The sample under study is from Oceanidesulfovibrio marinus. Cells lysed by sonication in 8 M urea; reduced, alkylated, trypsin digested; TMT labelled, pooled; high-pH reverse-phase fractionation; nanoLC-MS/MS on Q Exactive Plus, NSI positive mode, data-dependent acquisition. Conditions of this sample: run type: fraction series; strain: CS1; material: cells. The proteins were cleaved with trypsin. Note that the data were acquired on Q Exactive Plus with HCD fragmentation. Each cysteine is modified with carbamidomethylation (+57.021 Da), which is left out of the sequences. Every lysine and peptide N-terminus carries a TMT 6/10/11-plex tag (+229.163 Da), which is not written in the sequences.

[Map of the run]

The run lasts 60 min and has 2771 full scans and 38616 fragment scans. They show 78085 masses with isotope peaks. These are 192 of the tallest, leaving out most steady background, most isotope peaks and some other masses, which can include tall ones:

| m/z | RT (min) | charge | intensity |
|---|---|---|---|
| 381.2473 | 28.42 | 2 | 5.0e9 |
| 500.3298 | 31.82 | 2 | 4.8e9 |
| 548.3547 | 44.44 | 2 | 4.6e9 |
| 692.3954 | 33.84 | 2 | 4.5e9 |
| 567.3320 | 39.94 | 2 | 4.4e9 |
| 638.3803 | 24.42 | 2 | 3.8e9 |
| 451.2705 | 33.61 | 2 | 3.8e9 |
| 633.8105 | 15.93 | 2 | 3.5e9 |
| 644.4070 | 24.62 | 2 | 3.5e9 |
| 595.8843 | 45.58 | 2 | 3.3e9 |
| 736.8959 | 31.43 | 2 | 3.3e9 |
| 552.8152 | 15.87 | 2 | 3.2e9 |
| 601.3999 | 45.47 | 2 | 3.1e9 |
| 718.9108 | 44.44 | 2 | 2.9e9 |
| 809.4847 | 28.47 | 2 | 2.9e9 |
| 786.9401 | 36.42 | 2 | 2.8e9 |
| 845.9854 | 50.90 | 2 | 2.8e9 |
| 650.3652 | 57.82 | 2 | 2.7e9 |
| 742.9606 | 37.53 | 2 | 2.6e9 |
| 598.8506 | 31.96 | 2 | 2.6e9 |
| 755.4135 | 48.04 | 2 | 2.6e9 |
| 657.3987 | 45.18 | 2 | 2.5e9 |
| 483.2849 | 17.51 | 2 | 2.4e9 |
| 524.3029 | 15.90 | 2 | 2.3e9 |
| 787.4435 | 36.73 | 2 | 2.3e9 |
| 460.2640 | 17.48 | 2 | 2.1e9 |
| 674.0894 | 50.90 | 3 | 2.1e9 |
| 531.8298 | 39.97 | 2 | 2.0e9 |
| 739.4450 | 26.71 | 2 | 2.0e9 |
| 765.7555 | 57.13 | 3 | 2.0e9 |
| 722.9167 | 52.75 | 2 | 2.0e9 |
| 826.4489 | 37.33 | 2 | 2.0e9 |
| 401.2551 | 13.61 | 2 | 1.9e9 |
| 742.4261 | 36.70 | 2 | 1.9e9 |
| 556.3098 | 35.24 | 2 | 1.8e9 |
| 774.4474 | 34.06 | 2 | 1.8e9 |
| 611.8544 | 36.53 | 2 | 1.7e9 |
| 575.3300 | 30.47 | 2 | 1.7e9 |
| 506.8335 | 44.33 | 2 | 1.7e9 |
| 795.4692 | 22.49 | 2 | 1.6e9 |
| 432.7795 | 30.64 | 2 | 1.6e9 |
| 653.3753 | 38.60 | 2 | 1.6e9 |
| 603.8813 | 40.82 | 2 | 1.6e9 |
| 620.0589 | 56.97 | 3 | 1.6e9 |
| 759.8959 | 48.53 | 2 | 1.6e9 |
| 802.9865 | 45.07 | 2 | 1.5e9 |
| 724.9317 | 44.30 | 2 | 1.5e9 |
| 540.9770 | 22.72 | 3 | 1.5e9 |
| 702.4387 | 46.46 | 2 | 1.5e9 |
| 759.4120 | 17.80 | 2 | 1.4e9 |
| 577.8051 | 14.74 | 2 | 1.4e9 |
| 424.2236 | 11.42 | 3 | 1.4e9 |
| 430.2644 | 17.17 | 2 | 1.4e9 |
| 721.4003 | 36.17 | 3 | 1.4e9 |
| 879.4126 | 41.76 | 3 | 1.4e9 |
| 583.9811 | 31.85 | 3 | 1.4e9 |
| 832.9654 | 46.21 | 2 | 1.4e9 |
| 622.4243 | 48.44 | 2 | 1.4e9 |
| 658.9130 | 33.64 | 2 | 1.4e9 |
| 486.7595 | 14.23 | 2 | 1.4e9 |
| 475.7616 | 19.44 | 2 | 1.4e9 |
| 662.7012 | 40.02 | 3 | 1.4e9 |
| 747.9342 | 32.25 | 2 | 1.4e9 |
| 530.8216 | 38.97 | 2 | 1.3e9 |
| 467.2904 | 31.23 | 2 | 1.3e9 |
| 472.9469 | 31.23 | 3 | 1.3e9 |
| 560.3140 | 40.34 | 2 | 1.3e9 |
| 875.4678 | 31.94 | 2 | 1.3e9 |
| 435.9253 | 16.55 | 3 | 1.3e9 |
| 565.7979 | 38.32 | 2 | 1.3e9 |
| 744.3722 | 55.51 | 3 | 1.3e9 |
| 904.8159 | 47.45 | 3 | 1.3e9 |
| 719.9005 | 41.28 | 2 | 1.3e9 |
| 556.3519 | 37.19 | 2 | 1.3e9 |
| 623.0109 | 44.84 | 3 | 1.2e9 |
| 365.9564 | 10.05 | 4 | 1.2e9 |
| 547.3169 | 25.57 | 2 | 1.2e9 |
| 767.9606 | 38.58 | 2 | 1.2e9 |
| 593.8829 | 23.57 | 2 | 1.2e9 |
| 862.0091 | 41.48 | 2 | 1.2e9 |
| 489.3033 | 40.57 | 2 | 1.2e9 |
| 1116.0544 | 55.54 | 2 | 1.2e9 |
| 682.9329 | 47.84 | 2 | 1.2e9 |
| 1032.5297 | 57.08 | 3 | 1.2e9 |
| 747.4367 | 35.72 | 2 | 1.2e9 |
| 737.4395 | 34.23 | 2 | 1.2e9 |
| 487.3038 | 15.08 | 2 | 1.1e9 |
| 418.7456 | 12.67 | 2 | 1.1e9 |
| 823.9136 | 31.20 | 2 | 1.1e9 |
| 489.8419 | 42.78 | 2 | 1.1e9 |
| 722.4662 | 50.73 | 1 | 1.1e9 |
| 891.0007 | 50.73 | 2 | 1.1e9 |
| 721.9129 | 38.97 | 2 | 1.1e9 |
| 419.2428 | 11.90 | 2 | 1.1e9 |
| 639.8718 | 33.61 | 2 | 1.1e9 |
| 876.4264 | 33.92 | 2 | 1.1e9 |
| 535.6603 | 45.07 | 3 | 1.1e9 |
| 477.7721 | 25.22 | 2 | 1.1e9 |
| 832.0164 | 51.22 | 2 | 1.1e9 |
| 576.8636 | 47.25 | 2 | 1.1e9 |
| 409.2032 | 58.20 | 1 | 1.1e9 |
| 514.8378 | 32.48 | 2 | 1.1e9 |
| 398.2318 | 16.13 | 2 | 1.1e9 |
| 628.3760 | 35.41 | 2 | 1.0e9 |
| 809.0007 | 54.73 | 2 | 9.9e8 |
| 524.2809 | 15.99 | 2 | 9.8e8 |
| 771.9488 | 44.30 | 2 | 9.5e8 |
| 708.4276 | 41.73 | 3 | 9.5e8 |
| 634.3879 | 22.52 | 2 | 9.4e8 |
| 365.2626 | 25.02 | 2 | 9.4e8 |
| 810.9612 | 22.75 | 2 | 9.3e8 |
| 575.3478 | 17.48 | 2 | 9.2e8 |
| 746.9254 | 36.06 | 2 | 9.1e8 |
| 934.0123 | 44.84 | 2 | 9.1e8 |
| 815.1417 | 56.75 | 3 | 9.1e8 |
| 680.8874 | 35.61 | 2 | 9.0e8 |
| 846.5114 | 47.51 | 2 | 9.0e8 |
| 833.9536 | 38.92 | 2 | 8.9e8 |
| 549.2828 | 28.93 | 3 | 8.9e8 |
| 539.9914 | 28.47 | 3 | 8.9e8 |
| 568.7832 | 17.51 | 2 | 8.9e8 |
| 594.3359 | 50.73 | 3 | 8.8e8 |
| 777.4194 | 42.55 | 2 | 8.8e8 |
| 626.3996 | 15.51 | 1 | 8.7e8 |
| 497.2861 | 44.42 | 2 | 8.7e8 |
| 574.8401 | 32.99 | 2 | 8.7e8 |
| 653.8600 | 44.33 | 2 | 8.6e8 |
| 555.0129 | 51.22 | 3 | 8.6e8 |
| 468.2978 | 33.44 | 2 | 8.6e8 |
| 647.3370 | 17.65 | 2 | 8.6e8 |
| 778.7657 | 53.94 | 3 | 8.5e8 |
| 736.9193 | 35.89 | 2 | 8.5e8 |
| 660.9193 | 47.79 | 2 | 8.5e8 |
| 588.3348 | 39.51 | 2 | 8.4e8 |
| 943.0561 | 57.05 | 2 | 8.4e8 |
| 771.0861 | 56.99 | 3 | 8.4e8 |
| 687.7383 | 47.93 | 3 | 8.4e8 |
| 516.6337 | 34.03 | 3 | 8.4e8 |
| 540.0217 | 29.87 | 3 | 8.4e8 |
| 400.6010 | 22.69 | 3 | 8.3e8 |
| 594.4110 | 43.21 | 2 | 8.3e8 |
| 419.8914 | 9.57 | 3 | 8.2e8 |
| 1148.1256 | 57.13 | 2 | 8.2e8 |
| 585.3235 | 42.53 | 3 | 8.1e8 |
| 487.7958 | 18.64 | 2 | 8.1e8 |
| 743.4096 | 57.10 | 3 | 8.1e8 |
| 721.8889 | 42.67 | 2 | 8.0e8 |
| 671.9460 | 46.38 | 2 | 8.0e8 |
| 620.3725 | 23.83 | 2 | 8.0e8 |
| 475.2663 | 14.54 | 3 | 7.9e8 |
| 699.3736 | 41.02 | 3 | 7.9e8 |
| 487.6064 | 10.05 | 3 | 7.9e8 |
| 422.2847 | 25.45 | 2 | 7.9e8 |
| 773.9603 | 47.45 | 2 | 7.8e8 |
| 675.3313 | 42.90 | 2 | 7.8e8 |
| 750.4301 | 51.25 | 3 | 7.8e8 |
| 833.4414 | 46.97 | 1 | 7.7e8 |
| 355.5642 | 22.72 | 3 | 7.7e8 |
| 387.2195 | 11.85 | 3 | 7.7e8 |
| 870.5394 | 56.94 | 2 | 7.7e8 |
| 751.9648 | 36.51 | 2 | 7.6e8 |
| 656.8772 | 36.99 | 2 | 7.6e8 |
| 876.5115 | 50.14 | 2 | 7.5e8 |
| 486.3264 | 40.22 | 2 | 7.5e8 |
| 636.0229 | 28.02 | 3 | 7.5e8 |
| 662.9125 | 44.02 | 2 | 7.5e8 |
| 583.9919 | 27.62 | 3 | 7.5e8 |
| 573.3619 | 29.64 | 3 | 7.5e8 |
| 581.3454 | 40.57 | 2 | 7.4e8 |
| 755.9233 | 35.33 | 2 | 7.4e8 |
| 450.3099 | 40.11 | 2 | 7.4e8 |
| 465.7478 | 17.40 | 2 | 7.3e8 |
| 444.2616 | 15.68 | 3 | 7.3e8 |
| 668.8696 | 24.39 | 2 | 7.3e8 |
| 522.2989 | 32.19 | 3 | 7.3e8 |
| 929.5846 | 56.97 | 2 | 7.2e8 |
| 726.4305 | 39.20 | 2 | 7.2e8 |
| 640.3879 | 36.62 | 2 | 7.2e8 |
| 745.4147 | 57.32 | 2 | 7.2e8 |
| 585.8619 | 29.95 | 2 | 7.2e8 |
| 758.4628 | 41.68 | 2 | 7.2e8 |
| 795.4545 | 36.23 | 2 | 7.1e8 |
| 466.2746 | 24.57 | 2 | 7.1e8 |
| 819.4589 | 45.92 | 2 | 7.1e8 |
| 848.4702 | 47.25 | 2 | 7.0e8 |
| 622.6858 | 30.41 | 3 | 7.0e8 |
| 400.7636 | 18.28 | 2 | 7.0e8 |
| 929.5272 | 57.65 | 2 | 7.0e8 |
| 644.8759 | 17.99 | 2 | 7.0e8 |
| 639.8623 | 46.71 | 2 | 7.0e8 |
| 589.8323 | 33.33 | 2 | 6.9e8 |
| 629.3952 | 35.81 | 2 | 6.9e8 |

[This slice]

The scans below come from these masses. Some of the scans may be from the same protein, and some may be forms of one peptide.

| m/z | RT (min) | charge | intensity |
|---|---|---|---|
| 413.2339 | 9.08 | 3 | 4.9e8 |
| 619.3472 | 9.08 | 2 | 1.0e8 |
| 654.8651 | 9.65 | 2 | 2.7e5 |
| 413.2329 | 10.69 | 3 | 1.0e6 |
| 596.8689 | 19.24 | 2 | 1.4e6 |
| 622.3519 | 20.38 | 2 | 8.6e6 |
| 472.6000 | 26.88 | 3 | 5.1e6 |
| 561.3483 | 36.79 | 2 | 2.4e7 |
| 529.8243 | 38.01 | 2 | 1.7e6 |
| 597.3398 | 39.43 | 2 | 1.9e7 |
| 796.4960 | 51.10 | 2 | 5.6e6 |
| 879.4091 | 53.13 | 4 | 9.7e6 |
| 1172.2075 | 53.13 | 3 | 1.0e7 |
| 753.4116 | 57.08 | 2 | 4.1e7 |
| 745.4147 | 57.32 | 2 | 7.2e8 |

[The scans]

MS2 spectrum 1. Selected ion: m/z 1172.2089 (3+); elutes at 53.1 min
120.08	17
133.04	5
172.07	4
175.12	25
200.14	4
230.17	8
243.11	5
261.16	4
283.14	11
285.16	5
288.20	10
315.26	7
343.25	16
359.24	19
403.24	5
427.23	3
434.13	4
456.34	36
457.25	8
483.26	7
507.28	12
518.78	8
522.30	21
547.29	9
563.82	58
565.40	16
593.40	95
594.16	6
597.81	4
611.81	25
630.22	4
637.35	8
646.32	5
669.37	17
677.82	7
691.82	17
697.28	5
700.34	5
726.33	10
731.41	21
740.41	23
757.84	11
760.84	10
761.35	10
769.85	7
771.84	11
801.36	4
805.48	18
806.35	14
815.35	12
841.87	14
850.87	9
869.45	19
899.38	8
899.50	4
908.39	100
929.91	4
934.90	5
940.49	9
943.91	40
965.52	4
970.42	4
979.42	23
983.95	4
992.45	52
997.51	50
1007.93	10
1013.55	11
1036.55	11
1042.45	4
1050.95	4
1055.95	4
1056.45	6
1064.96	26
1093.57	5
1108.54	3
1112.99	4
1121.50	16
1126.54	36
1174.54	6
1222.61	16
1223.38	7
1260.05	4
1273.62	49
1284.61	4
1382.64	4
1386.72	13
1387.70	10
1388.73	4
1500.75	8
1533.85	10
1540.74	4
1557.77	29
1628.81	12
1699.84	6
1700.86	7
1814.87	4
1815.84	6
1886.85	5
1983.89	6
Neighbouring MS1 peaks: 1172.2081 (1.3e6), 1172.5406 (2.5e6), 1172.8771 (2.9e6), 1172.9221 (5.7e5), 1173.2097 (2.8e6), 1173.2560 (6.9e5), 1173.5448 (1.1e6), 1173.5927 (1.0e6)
Marked peaks: 175.12 y(1) +R; 288.20 y(2) +L; 359.24 y(3) +A; 522.30 y(4) +Y; 669.37 y(5) +F; 740.41 y(6) +A; 869.45 y(7) +E; 940.49 y(8) +A; 997.51 y(9) +G; 1126.54 y(10) +E; 1273.62 y(11) +F; 1500.75 y(13) +NL; 1557.77 y(14) +G; 1628.81 y(15) +A; 1699.84 y(16) +A; 1814.87 y(17) +D; 343.25 b(1) +I; 456.34 b(2) +L; 593.40 b(3) +H; 805.48 b(5) +PD; 403.24 b(5)++; 483.26 b(6)++ +C; 1036.55 b(7) +A; 518.78 b(7)++; 1093.57 b(8) +G; 547.29 b(8)++; 1222.61 b(9) +E; 611.81 b(9)++; 1382.64 b(10) +C; 691.82 b(10)++; 771.84 b(11)++ +C; 815.35 b(12)++ +S; 850.87 b(13)++ +A; 908.39 b(14)++ +D; 943.91 b(15)++ +A; 979.42 b(16)++ +A; 1007.93 b(17)++ +G; 1064.96 b(18)++ +N; 1121.50 b(19)++ +L; 1108.54 y(10)-H2O; 1540.74 y(14)-NH3; 806.35 b(12)-H2O++; 841.87 b(13)-H2O++; 899.38 b(14)-H2O++; 934.90 b(15)-H2O++; 970.42 b(16)-H2O++; 1055.95 b(18)-H2O++; 1056.45 b(18)-NH3++; 1112.99 b(19)-NH3++; 315.26 a(1); 565.40 a(3); 172.07 int. GN; 243.11 int. AGN; 261.16 int. LF; 285.16 int. GNL; 434.13 int. CSAD; 630.22 int. PDCAGE; 120.08 Imm-F; 133.04 Imm-C(cam); 230.17 tag ion
Likeliest peptide: ILHPDCAGECCSADAAGNLFEGAEAFYALR [very strong]
Protein: Acyl-CoA dehydrogenase (E8L03_08910, A0ABX6NEM8)

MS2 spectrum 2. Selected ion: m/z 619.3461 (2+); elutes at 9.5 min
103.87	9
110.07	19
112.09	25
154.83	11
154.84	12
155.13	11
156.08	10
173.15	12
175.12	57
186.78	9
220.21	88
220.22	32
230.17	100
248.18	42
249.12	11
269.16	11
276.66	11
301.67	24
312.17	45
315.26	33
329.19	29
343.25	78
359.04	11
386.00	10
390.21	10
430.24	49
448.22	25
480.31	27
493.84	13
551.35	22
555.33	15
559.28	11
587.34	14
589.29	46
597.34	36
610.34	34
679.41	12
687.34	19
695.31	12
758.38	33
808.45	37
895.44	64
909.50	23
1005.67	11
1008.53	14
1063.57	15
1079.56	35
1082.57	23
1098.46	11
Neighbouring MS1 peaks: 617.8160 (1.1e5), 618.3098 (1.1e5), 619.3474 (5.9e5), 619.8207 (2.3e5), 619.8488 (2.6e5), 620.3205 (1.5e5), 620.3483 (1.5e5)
Marked peaks: 175.12 y(1) +R; 329.19 y(3) +PG; 430.24 y(4) +T; 559.28 y(5) +E; 687.34 y(6) +Q; 758.38 y(7) +A; 895.44 y(8) +H; 448.22 y(8)++; 343.25 b(1) +L; 480.31 b(2) +H; 551.35 b(3) +A; 679.41 b(4) +Q; 808.45 b(5) +E; 909.50 b(6) +T; 1063.57 b(8) +PG; 312.17 y(3)-NH3; 315.26 a(1); 610.34 parent-H2O++; 110.07 Imm-H; 112.09 Imm-R-NH3; 230.17 tag ion
Likeliest peptide: LHAQETPGR [very strong]
Protein: Acyl-CoA dehydrogenase (E8L03_08910, A0ABX6NEM8)

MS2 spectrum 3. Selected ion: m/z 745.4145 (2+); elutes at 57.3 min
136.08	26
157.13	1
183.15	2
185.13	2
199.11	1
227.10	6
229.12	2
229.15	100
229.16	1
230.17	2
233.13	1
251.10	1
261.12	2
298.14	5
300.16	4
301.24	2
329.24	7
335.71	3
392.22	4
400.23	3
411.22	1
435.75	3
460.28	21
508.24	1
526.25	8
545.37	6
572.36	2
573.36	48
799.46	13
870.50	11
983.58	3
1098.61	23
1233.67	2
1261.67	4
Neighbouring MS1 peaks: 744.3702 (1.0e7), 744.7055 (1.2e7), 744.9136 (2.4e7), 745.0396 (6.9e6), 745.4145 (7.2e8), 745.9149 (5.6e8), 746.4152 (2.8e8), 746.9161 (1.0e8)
Marked peaks: 229.15 y(2) +PL; 392.22 y(3) +Y; 329.24 b(1) +V; 460.28 b(2) +M; 573.36 b(3) +I; 799.46 b(5) +PE; 870.50 b(6) +A; 983.58 b(7) +L; 1098.61 b(8) +D; 1261.67 b(9) +Y; 301.24 a(1); 545.37 a(3); 1233.67 a(9); 157.13 int. AL-CO; 185.13 int. AL; 199.11 int. PE-CO; 227.10 int. PE; 229.12 int. LD; 233.13 int. YP-CO; 261.12 int. YP; 298.14 int. PEA; 300.16 int. ALD; 411.22 int. IPEA; 526.25 int. PEALD; 136.08 Imm-Y; 230.17 tag ion
Likeliest peptide: VMIPEALDYPL [very strong]
Protein: Acyl-CoA dehydrogenase (E8L03_08910, A0ABX6NEM8)

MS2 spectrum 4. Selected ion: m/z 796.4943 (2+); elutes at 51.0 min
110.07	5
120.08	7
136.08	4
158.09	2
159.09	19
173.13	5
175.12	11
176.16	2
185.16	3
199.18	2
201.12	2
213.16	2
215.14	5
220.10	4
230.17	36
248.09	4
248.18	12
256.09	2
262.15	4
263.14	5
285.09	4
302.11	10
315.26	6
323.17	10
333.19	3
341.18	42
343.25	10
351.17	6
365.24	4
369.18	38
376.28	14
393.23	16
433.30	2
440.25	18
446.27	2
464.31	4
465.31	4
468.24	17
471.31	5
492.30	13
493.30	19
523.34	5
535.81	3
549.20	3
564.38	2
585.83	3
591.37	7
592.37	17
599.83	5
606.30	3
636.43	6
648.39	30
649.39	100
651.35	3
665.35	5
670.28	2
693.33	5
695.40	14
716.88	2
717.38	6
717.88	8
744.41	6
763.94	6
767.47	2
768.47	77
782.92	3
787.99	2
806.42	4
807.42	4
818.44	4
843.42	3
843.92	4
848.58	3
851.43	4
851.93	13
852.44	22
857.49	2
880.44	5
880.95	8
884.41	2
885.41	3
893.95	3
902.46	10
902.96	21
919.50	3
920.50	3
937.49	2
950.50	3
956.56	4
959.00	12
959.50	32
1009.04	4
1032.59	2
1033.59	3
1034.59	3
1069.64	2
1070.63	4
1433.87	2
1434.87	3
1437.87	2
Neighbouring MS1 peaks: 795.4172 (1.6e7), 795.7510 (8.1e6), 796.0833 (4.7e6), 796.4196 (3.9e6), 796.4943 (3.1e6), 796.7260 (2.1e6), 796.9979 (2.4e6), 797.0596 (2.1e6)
Marked peaks: 376.28 y(1) +K; 523.34 y(2) +F; 636.43 y(3) +L; 848.58 y(5) +LV; 343.25 b(1) +I; 471.31 b(2) +Q; 744.41 b(5) +GTD; 857.49 b(6) +L; 956.56 b(7) +V; 1069.64 b(8) +L; 315.26 a(1); 787.99 parent-NH3++; 120.08 Imm-F; 230.17 tag ion
Likeliest peptide: IQGTDLVLFK [strong]
Protein: Sensory/regulatory protein RpfC (DQK91_14735, A0A6P1ZE81)

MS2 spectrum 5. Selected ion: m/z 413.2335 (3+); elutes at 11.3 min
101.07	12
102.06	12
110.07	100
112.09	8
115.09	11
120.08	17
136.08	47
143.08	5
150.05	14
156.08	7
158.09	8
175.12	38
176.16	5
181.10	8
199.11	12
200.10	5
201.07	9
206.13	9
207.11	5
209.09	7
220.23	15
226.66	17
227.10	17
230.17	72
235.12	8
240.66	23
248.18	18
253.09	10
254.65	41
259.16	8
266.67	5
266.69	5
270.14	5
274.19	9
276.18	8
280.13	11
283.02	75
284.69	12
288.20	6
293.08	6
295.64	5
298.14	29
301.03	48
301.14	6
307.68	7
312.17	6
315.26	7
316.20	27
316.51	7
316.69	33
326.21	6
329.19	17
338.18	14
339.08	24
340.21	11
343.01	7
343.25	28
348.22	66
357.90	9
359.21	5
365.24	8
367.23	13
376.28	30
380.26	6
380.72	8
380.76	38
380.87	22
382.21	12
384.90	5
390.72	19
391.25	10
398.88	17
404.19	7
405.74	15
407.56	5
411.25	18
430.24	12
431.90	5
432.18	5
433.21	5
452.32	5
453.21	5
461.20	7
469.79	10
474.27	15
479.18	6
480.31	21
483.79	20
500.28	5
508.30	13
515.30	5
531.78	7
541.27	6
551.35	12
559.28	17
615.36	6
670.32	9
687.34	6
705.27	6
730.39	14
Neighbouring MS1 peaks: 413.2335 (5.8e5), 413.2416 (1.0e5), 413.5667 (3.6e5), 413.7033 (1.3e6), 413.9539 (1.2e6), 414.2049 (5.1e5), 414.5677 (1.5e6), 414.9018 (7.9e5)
Same neutral mass as scan 2, in a different charge state, but 2 min later. The peaks in common include scan 2's b(1), b(2), b(3), y(1), y(3), y(4), y(5) and y(6).
Marked peaks: 175.12 y(1) +R; 329.19 y(3) +PG; 430.24 y(4) +T; 559.28 y(5) +E; 687.34 y(6) +Q; 343.25 b(1) +L; 480.31 b(2) +H; 240.66 b(2)++; 551.35 b(3) +A; 276.18 b(3)++; 340.21 b(4)++ +Q; 158.09 y(1)-NH3; 312.17 y(3)-NH3; 207.11 y(4)-NH3++; 541.27 y(5)-H2O; 670.32 y(6)-NH3; 315.26 a(1); 452.32 a(2); 407.56 parent-NH3+++; 101.07 Imm-Q; 102.06 Imm-E; 110.07 Imm-H; 112.09 Imm-R-NH3; 230.17 tag ion
Likeliest peptide: LHAQETPGR [very strong]
Protein: Acyl-CoA dehydrogenase (E8L03_08910, A0ABX6NEM8)

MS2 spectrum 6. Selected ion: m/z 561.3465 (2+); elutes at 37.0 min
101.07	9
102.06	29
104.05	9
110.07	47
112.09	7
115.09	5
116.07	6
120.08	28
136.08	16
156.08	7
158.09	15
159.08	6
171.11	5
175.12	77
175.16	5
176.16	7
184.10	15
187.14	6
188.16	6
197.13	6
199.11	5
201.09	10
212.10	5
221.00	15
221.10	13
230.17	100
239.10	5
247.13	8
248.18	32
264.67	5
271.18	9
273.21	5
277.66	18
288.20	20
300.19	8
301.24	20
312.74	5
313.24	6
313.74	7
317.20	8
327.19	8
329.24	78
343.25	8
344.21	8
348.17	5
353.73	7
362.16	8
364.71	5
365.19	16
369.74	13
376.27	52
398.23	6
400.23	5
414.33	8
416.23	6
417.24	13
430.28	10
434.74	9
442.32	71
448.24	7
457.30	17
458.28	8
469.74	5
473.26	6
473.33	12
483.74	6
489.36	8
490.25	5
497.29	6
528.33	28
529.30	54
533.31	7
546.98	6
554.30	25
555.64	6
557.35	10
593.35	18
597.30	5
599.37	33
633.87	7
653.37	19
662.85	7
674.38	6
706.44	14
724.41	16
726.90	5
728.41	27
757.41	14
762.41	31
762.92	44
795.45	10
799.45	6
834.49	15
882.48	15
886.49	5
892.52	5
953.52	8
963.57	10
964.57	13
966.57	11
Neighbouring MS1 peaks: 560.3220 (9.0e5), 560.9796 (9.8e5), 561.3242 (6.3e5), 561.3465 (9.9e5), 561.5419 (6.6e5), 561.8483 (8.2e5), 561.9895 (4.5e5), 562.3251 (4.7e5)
Marked peaks: 175.12 y(1) +R; 288.20 y(2) +L; 317.20 b(1) +S; 430.28 b(2) +I; 593.35 b(3) +Y; 706.44 b(4) +L; 834.49 b(5) +Q; 158.09 y(1)-NH3; 271.18 y(2)-NH3; 101.07 Imm-Q; 112.09 Imm-R-NH3; 136.08 Imm-Y; 230.17 tag ion
Likeliest peptide: SIYLQLR [strong]
Protein: Ribonuclease G (DQK91_10125, A0A6P1ZGU9)

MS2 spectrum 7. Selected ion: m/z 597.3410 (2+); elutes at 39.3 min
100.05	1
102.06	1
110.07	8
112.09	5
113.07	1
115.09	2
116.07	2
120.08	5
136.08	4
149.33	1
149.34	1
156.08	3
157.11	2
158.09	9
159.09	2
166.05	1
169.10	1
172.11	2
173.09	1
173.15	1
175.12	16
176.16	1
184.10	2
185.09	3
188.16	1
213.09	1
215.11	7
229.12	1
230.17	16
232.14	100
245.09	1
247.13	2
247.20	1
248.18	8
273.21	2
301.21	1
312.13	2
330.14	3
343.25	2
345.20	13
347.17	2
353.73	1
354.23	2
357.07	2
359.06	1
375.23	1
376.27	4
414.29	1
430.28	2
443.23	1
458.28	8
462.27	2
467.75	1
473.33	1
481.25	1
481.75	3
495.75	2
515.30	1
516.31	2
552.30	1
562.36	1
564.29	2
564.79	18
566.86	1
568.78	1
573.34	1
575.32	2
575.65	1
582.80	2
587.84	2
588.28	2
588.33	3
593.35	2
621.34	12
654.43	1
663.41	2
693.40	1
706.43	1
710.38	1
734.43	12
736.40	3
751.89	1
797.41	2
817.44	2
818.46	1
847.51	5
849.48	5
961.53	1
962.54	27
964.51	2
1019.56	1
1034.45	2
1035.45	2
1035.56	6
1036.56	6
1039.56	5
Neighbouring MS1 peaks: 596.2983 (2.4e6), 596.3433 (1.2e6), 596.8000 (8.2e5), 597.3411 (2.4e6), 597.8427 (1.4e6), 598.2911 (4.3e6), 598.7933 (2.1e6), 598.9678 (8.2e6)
Marked peaks: 175.12 y(1) +R; 232.14 y(2) +G; 347.17 y(3) +D; 736.40 y(6) +YLL; 849.48 y(7) +L; 345.20 b(1) +D; 458.28 b(2) +L; 621.34 b(3) +Y; 734.43 b(4) +L; 847.51 b(5) +L; 962.54 b(6) +D; 1019.56 b(7) +G; 157.11 y(1)-H2O; 158.09 y(1)-NH3; 215.11 y(2)-NH3; 330.14 y(3)-NH3; 443.23 y(4)-NH3; 430.28 a(2); 593.35 a(3); 706.43 a(4); 588.33 parent-H2O++; 229.12 int. LD; 112.09 Imm-R-NH3; 136.08 Imm-Y; 230.17 tag ion
Likeliest peptide: DLYLLDGR [very strong]
Protein: DNA polymerase III subunit delta (E8L03_13625, A0ABX6NI58)

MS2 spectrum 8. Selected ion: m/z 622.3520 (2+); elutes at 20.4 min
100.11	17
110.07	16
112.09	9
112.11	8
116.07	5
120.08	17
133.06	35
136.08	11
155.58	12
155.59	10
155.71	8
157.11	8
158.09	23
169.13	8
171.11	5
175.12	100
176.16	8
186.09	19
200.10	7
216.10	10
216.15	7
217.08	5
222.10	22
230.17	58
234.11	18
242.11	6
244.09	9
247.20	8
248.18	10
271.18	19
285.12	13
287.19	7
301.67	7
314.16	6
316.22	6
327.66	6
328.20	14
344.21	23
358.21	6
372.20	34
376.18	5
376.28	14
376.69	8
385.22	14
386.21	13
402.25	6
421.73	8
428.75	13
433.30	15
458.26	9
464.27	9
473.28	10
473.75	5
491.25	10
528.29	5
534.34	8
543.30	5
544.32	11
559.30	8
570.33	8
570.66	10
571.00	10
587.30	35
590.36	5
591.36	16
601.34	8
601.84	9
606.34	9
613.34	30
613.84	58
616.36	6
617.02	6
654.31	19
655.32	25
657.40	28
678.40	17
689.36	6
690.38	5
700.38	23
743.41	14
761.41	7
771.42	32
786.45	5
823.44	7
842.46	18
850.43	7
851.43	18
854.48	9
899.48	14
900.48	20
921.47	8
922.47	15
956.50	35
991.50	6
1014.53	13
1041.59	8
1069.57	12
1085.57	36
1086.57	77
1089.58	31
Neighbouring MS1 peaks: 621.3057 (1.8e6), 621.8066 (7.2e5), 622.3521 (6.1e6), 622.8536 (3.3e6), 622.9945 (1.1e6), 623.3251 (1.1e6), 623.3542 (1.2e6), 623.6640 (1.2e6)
Marked peaks: 175.12 y(1) +R; 402.25 y(4) +GGL; 473.28 y(5) +A; 544.32 y(6) +A; 657.40 y(7) +L; 786.45 y(8) +E; 900.48 y(9) +N; 344.21 b(1) +N; 458.26 b(2) +N; 587.30 b(3) +E; 700.38 b(4) +L; 771.42 b(5) +A; 842.46 b(6) +A; 899.48 b(7) +G; 956.50 b(8) +G; 157.11 y(1)-H2O; 158.09 y(1)-NH3; 271.18 y(2)-NH3; 328.20 y(3)-NH3; 385.22 y(4)-NH3; 316.22 a(1); 559.30 a(3); 613.34 parent-H2O++; 613.84 parent-NH3++; 186.09 int. AGG; 200.10 int. AAG; 112.09 Imm-R-NH3; 230.17 tag ion
Likeliest peptide: NNELAAGGLR [very strong]
Protein: Cation-transporting P-type ATPase (DQK91_12815, A0A6P1ZFU5)

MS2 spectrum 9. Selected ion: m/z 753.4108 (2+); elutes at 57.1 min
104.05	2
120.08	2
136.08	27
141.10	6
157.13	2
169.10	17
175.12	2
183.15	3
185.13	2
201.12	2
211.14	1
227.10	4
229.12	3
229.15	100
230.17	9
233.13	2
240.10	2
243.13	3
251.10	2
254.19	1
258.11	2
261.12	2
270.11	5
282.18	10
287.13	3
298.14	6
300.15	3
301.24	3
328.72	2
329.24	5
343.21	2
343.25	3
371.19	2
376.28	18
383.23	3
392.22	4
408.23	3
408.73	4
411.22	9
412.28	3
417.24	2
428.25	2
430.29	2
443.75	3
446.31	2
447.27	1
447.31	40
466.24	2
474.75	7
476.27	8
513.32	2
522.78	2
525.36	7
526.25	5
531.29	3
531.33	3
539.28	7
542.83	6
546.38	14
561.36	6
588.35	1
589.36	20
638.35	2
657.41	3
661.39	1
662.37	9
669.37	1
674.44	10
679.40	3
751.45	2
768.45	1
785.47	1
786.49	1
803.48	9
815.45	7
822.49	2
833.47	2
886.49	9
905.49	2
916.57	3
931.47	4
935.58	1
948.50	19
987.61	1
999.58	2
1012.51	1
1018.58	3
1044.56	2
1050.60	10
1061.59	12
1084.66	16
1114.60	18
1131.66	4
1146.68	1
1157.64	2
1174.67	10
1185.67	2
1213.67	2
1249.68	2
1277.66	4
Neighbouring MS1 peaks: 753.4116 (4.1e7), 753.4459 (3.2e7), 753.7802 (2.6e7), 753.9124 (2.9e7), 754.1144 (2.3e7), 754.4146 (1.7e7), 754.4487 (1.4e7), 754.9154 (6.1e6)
Compared with scan 3, the neutral mass is about 15.99 Da heavier. The peaks in common include scan 3's b(1), y(2) and y(3). Moved by the same mass: scan 3's b(2) to 476.27, b(3) to 589.36, b(5) to 815.45, b(6) to 886.49, b(7) to 999.58.
Marked peaks: 229.15 y(2) +PL; 392.22 y(3) +Y; 329.24 b(1) +V; 476.27 b(2) +M[Oxidation]; 589.36 b(3) +I; 815.45 b(5) +PE; 886.49 b(6) +A; 999.58 b(7) +L; 1114.60 b(8) +D; 1277.66 b(9) +Y; 211.14 y(2)-H2O; 412.28 b(2)-CH4SO; 525.36 b(3)-CH4SO; 751.45 b(5)-CH4SO; 822.49 b(6)-CH4SO; 935.58 b(7)-CH4SO; 1050.60 b(8)-CH4SO; 1213.67 b(9)-CH4SO; 301.24 a(1); 561.36 a(3); 1249.68 a(9); 298.14 int. PEA; 300.15 int. ALD; 411.22 int. IPEA; 526.25 int. PEALD; 104.05 Imm-M; 136.08 Imm-Y; 230.17 tag ion
Likeliest peptide: VM[Oxidation]IPEALDYPL [very strong]
Protein: Acyl-CoA dehydrogenase (E8L03_08910, A0ABX6NEM8)

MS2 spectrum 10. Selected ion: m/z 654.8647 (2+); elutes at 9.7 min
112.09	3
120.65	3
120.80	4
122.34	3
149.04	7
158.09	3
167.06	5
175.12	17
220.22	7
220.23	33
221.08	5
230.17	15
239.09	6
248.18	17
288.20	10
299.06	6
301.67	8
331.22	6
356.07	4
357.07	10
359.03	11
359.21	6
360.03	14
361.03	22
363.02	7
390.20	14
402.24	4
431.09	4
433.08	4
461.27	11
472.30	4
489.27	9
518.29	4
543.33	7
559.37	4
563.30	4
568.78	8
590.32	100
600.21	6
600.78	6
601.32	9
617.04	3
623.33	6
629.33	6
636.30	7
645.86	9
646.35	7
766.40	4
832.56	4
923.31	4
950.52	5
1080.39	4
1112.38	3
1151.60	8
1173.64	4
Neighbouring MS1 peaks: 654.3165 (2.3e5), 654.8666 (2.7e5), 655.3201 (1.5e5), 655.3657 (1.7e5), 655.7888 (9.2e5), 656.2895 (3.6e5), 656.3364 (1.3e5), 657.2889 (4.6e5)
Marked peaks: 175.12 y(1) +R; 629.33 y(6); 766.40 y(7) +H; 950.52 y(9) +LA; 359.21 b(1) +E; 543.33 b(3) +LA; 158.09 y(1)-NH3; 331.22 a(1); 645.86 parent-H2O++; 646.35 parent-NH3++; 112.09 Imm-R-NH3; 230.17 tag ion
Likeliest peptide: ELAHSPAQAR [strong]
Protein: DNA polymerase III subunit delta (E8L03_13625, A0ABX6NI58)

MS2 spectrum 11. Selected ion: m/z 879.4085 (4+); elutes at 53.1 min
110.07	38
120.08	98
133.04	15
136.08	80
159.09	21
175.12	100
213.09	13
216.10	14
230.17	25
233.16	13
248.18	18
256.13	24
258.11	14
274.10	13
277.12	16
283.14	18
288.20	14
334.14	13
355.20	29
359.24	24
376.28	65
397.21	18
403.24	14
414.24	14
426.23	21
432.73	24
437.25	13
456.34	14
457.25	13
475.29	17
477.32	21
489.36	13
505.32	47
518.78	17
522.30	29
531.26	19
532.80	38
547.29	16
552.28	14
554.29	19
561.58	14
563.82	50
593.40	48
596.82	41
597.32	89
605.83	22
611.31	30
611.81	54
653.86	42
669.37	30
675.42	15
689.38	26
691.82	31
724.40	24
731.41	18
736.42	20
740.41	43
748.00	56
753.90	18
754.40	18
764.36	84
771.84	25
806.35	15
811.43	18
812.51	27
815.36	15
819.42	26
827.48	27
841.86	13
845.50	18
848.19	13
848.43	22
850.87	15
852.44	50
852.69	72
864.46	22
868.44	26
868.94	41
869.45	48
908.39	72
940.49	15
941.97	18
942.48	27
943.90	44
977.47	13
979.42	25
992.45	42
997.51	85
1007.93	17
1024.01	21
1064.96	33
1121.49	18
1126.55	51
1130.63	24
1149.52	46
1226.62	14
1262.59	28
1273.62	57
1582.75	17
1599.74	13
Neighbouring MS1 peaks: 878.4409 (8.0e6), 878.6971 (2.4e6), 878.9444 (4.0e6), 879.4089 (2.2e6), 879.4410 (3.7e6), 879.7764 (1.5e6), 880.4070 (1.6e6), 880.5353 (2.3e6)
Same neutral mass as scan 1, at another charge and at about the same time. The peaks in common include scan 1's y(4), y(5), y(6), y(7), y(8), y(9), y(10) and y(11).
Marked peaks: 175.12 y(1) +R; 288.20 y(2) +L; 359.24 y(3) +A; 522.30 y(4) +Y; 669.37 y(5) +F; 740.41 y(6) +A; 869.45 y(7) +E; 940.49 y(8) +A; 997.51 y(9) +G; 1126.55 y(10) +E; 1273.62 y(11) +F; 456.34 b(2) +IL; 593.40 b(3) +H; 403.24 b(5)++ +PD; 518.78 b(7)++ +CA; 547.29 b(8)++ +G; 611.81 b(9)++ +E; 691.82 b(10)++ +C; 771.84 b(11)++ +C; 815.36 b(12)++ +S; 850.87 b(13)++ +A; 908.39 b(14)++ +D; 943.90 b(15)++ +A; 979.42 b(16)++ +A; 1007.93 b(17)++ +G; 1064.96 b(18)++ +N; 1121.49 b(19)++ +L; 806.35 b(12)-H2O++; 841.86 b(13)-H2O++; 213.09 int. PD; 258.11 int. AGE; 274.10 int. SAD; 277.12 int. FE; 334.14 int. FEG; 110.07 Imm-H; 120.08 Imm-F; 133.04 Imm-C(cam); 136.08 Imm-Y; 230.17 tag ion
Likeliest peptide: ILHPDCAGECCSADAAGNLFEGAEAFYALR [very strong]
Protein: Acyl-CoA dehydrogenase (E8L03_08910, A0ABX6NEM8)

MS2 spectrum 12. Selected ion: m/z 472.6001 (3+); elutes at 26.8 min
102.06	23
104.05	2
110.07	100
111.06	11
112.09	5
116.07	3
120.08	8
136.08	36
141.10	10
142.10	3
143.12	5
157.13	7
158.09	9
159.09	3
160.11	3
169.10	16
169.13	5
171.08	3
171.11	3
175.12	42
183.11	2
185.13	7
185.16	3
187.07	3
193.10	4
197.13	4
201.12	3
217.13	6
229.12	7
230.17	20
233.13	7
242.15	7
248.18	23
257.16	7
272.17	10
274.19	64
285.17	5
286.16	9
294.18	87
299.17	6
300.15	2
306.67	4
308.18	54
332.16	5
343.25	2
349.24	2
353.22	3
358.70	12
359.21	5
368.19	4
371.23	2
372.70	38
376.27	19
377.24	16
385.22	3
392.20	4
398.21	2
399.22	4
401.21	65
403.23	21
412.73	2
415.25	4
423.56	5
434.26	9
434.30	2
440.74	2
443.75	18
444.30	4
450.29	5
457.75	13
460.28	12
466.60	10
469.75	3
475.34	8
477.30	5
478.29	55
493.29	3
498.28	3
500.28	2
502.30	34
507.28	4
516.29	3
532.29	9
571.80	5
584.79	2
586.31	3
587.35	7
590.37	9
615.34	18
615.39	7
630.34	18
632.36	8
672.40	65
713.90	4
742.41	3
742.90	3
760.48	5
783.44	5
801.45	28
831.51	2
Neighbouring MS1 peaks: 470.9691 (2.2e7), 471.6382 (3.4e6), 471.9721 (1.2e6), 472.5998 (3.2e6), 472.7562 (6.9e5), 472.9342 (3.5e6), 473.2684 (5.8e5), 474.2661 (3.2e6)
Marked peaks: 175.12 y(1) +R; 274.19 y(2) +V; 403.23 y(3) +E; 502.30 y(4) +V; 615.39 y(5) +L; 672.40 y(6) +G; 801.45 y(7) +E; 469.75 y(8)++ +H; 377.24 b(1) +F; 478.29 b(2) +T; 308.18 b(3)++ +H; 372.70 b(4)++ +E; 401.21 b(5)++ +G; 457.75 b(6)++ +L; 507.28 b(7)++ +V; 571.80 b(8)++ +E; 158.09 y(1)-NH3; 257.16 y(2)-NH3; 385.22 y(3)-H2O; 783.44 y(7)-H2O; 460.28 b(2)-H2O; 299.17 b(3)-H2O++; 392.20 b(5)-H2O++; 498.28 b(7)-H2O++; 349.24 a(1); 450.29 a(2); 587.35 a(3); 466.60 parent-H2O+++; 143.12 int. GL-CO; 171.11 int. GL; 187.07 int. EG; 201.12 int. VE-CO; 229.12 int. VE; 300.15 int. EGL; 399.22 int. EGLV; 102.06 Imm-E; 110.07 Imm-H; 112.09 Imm-R-NH3; 120.08 Imm-F; 230.17 tag ion
Likeliest peptide: FTHEGLVEVR [very strong]
Protein: Sensory/regulatory protein RpfC (DQK91_14735, A0A6P1ZE81)

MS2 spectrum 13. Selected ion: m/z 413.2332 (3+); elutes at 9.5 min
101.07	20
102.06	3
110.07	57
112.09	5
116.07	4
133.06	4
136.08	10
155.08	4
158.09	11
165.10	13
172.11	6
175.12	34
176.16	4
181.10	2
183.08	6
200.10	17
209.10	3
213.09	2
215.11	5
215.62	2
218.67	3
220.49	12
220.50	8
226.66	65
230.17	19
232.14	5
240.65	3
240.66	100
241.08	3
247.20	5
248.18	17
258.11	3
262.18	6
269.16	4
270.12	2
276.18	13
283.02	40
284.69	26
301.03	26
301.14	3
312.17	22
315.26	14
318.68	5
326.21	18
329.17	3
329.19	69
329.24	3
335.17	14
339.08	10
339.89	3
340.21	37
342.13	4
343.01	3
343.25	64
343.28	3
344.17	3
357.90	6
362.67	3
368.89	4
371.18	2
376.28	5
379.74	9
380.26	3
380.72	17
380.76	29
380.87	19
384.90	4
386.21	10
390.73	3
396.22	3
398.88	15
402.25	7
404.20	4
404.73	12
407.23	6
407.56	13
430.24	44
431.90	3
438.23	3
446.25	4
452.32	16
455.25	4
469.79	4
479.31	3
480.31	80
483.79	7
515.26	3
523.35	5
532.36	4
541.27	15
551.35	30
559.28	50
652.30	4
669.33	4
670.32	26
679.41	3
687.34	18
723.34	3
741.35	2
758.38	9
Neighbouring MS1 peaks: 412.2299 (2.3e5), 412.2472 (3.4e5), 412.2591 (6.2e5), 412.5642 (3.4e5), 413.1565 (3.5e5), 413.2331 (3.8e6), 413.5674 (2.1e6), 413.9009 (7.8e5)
Same neutral mass as scan 2, in a different charge state and at about the same time. The peaks in common include that scan's b(3), b(4), y(1), y(3), y(4), y(5), y(6) and y(7).
Marked peaks: 175.12 y(1) +R; 232.14 y(2) +G; 329.19 y(3) +P; 165.10 y(3)++; 430.24 y(4) +T; 215.62 y(4)++; 559.28 y(5) +E; 687.34 y(6) +Q; 344.17 y(6)++; 758.38 y(7) +A; 343.25 b(1) +L; 480.31 b(2) +H; 240.66 b(2)++; 551.35 b(3) +A; 276.18 b(3)++; 679.41 b(4) +Q; 340.21 b(4)++; 404.73 b(5)++ +E; 455.25 b(6)++ +T; 158.09 y(1)-NH3; 215.11 y(2)-NH3; 312.17 y(3)-NH3; 541.27 y(5)-H2O; 669.33 y(6)-H2O; 670.32 y(6)-NH3; 335.17 y(6)-H2O++; 741.35 y(7)-NH3; 371.18 y(7)-NH3++; 396.22 b(5)-NH3++; 446.25 b(6)-H2O++; 315.26 a(1); 452.32 a(2); 523.35 a(3); 407.23 parent-H2O+++; 407.56 parent-NH3+++; 155.08 int. PG; 172.11 int. AQ-CO; 200.10 int. AQ; 209.10 int. HA; 258.11 int. QE; 101.07 Imm-Q; 102.06 Imm-E; 110.07 Imm-H; 112.09 Imm-R-NH3; 230.17 tag ion
Likeliest peptide: LHAQETPGR [very strong]
Protein: Acyl-CoA dehydrogenase (E8L03_08910, A0ABX6NEM8)

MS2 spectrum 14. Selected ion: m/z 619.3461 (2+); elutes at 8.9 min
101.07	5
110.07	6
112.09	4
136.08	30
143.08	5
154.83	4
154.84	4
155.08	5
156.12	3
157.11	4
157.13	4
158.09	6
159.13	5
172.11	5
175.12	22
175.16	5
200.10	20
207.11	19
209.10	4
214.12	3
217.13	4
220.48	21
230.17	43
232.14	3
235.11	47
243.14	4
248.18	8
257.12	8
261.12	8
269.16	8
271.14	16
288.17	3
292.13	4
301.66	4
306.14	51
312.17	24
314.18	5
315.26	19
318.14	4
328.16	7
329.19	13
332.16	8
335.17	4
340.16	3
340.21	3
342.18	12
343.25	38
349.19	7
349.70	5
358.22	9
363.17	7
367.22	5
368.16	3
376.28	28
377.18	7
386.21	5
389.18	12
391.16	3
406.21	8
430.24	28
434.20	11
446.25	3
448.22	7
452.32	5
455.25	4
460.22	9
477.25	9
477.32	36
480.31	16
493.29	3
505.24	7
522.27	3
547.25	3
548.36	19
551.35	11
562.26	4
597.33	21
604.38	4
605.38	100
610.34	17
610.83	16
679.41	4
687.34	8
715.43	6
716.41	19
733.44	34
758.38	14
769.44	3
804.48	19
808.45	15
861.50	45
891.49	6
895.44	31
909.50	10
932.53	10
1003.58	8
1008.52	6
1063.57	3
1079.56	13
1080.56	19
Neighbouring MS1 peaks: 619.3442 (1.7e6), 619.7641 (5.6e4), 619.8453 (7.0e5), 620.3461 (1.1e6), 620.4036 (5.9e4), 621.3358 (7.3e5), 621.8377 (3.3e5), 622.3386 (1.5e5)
The same precursor as scan 2. The peaks in common include that scan's b(8), y(1), y(3), y(4), y(6), y(7), y(8) and y(8)++.
Marked peaks: 175.12 y(1) +R; 232.14 y(2) +G; 329.19 y(3) +P; 430.24 y(4) +T; 687.34 y(6) +QE; 758.38 y(7) +A; 895.44 y(8) +H; 448.22 y(8)++; 343.25 b(1) +L; 480.31 b(2) +H; 551.35 b(3) +A; 679.41 b(4) +Q; 340.21 b(4)++; 808.45 b(5) +E; 909.50 b(6) +T; 455.25 b(6)++; 1063.57 b(8) +PG; 157.11 y(1)-H2O; 158.09 y(1)-NH3; 312.17 y(3)-NH3; 207.11 y(4)-NH3++; 271.14 y(5)-H2O++; 335.17 y(6)-H2O++; 891.49 b(6)-H2O; 446.25 b(6)-H2O++; 315.26 a(1); 452.32 a(2); 610.34 parent-H2O++; 610.83 parent-NH3++; 101.07 Imm-Q; 110.07 Imm-H; 112.09 Imm-R-NH3; 230.17 tag ion
Likeliest peptide: LHAQETPGR [very strong]
Protein: Acyl-CoA dehydrogenase (E8L03_08910, A0ABX6NEM8)

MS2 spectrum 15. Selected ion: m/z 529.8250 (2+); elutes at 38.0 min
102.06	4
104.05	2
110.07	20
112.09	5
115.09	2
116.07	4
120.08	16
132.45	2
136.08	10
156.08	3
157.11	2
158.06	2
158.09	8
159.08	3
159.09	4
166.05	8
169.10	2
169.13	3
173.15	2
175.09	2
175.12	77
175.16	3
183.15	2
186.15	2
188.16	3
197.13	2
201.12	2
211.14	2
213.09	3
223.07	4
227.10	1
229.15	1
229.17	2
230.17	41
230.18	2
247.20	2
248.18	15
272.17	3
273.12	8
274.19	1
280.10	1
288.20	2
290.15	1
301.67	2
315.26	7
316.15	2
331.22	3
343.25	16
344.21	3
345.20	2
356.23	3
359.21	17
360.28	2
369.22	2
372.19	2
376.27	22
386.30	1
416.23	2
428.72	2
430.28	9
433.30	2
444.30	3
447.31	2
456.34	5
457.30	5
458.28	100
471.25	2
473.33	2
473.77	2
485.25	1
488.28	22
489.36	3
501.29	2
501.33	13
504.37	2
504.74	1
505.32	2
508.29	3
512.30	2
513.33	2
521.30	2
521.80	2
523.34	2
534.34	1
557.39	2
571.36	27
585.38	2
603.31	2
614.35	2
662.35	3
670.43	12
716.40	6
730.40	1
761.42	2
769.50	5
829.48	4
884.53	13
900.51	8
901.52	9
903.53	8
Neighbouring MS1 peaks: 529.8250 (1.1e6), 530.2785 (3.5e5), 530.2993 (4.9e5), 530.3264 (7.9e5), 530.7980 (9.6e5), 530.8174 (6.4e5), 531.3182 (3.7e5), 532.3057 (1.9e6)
Marked peaks: 175.12 y(1) +R; 290.15 y(2) +D; 488.28 y(4) +VV; 603.31 y(5) +D; 716.40 y(6) +L; 343.25 b(1) +L; 456.34 b(2) +L; 571.36 b(3) +D; 670.43 b(4) +V; 769.50 b(5) +V; 884.53 b(6) +D; 157.11 y(1)-H2O; 158.09 y(1)-NH3; 273.12 y(2)-NH3; 372.19 y(3)-NH3; 471.25 y(4)-NH3; 315.26 a(1); 112.09 Imm-R-NH3; 230.17 tag ion
Likeliest peptide: LLDVVDR [very strong]
Protein: DNA-binding transcriptional regulator (E8L03_00645, A0ABX6NA97)

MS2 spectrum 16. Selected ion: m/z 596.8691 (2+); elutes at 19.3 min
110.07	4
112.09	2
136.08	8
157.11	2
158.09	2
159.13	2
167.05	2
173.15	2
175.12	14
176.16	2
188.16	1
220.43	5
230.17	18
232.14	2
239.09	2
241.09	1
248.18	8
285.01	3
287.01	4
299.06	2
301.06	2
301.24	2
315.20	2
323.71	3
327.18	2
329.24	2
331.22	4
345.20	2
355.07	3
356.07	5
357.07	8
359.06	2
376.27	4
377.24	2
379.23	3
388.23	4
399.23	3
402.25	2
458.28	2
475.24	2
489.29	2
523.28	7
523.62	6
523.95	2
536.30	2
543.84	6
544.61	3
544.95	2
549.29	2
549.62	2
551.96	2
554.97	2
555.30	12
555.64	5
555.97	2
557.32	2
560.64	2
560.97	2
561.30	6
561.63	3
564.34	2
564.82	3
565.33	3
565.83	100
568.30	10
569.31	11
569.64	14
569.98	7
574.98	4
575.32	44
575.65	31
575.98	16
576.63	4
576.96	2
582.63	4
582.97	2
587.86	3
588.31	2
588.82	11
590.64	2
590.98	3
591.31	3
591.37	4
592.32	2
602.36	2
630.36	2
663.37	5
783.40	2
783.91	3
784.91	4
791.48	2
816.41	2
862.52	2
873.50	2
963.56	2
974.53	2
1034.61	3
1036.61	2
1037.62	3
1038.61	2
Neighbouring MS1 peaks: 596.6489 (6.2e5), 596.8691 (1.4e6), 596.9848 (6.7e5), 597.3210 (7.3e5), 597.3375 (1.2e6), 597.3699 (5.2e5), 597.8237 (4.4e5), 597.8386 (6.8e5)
Marked peaks: 376.27 y(1) +K; 591.37 y(4) +GAS; 791.48 y(6) +SL; 862.52 y(7) +A; 331.22 b(1) +T; 402.25 b(2) +A; 489.29 b(3) +S; 602.36 b(4) +L; 587.86 parent-H2O++; 230.17 tag ion
Likeliest peptide: TASLGASK [strong]
Protein: Ribonuclease G (DQK91_10125, A0A6P1ZGU9)

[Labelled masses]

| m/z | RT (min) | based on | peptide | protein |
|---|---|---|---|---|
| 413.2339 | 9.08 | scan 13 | LHAQETPGR | Acyl-CoA dehydrogenase (A0ABX6NEM8) |
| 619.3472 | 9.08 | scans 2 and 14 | LHAQETPGR | Acyl-CoA dehydrogenase (A0ABX6NEM8) |
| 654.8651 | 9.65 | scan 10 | ELAHSPAQAR | DNA polymerase III subunit delta (A0ABX6NI58) |
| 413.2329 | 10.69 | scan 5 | LHAQETPGR | Acyl-CoA dehydrogenase (A0ABX6NEM8) |
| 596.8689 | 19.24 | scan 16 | TASLGASK | Ribonuclease G (A0A6P1ZGU9) |
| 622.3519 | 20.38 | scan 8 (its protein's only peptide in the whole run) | NNELAAGGLR | Cation-transporting P-type ATPase (A0A6P1ZFU5) (rests on one peptide) |
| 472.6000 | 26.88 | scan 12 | FTHEGLVEVR | Sensory/regulatory protein RpfC (A0A6P1ZE81) |
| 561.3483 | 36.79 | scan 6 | SIYLQLR | Ribonuclease G (A0A6P1ZGU9) |
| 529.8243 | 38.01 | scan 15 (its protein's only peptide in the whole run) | LLDVVDR | DNA-binding transcriptional regulator (A0ABX6NA97) (rests on one peptide) |
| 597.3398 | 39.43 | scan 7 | DLYLLDGR | DNA polymerase III subunit delta (A0ABX6NI58) |
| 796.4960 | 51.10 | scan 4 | IQGTDLVLFK | Sensory/regulatory protein RpfC (A0A6P1ZE81) |
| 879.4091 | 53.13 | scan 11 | ILHPDCAGECCSADAAGNLFEGAEAFYALR | Acyl-CoA dehydrogenase (A0ABX6NEM8) |
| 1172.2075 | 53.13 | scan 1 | ILHPDCAGECCSADAAGNLFEGAEAFYALR | Acyl-CoA dehydrogenase (A0ABX6NEM8) |
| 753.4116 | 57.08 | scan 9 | VM[Oxidation]IPEALDYPL | Acyl-CoA dehydrogenase (A0ABX6NEM8) |
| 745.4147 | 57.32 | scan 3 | VMIPEALDYPL | Acyl-CoA dehydrogenase (A0ABX6NEM8) |

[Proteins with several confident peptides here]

- Scans 1, 2, 3, 5, 9, 11, 13 and 14: 3 peptides of Acyl-CoA dehydrogenase (E8L03_08910, A0ABX6NEM8). These scans cover residues 519-527, 637-666 and 690-700 of its 700 residues.
- Scans 4 and 12: 2 peptides of Sensory/regulatory protein RpfC (DQK91_14735, A0A6P1ZE81). These scans cover residues 209-218 and 525-534 of its 765 residues.
- Scans 6 and 16: 2 peptides of Ribonuclease G (DQK91_10125, A0A6P1ZGU9). These scans cover residues 180-187 and 436-442 of its 487 residues.
- Scans 7 and 10: 2 peptides of DNA polymerase III subunit delta (E8L03_13625, A0ABX6NI58). These scans cover residues 29-38 and 129-136 of its 348 residues.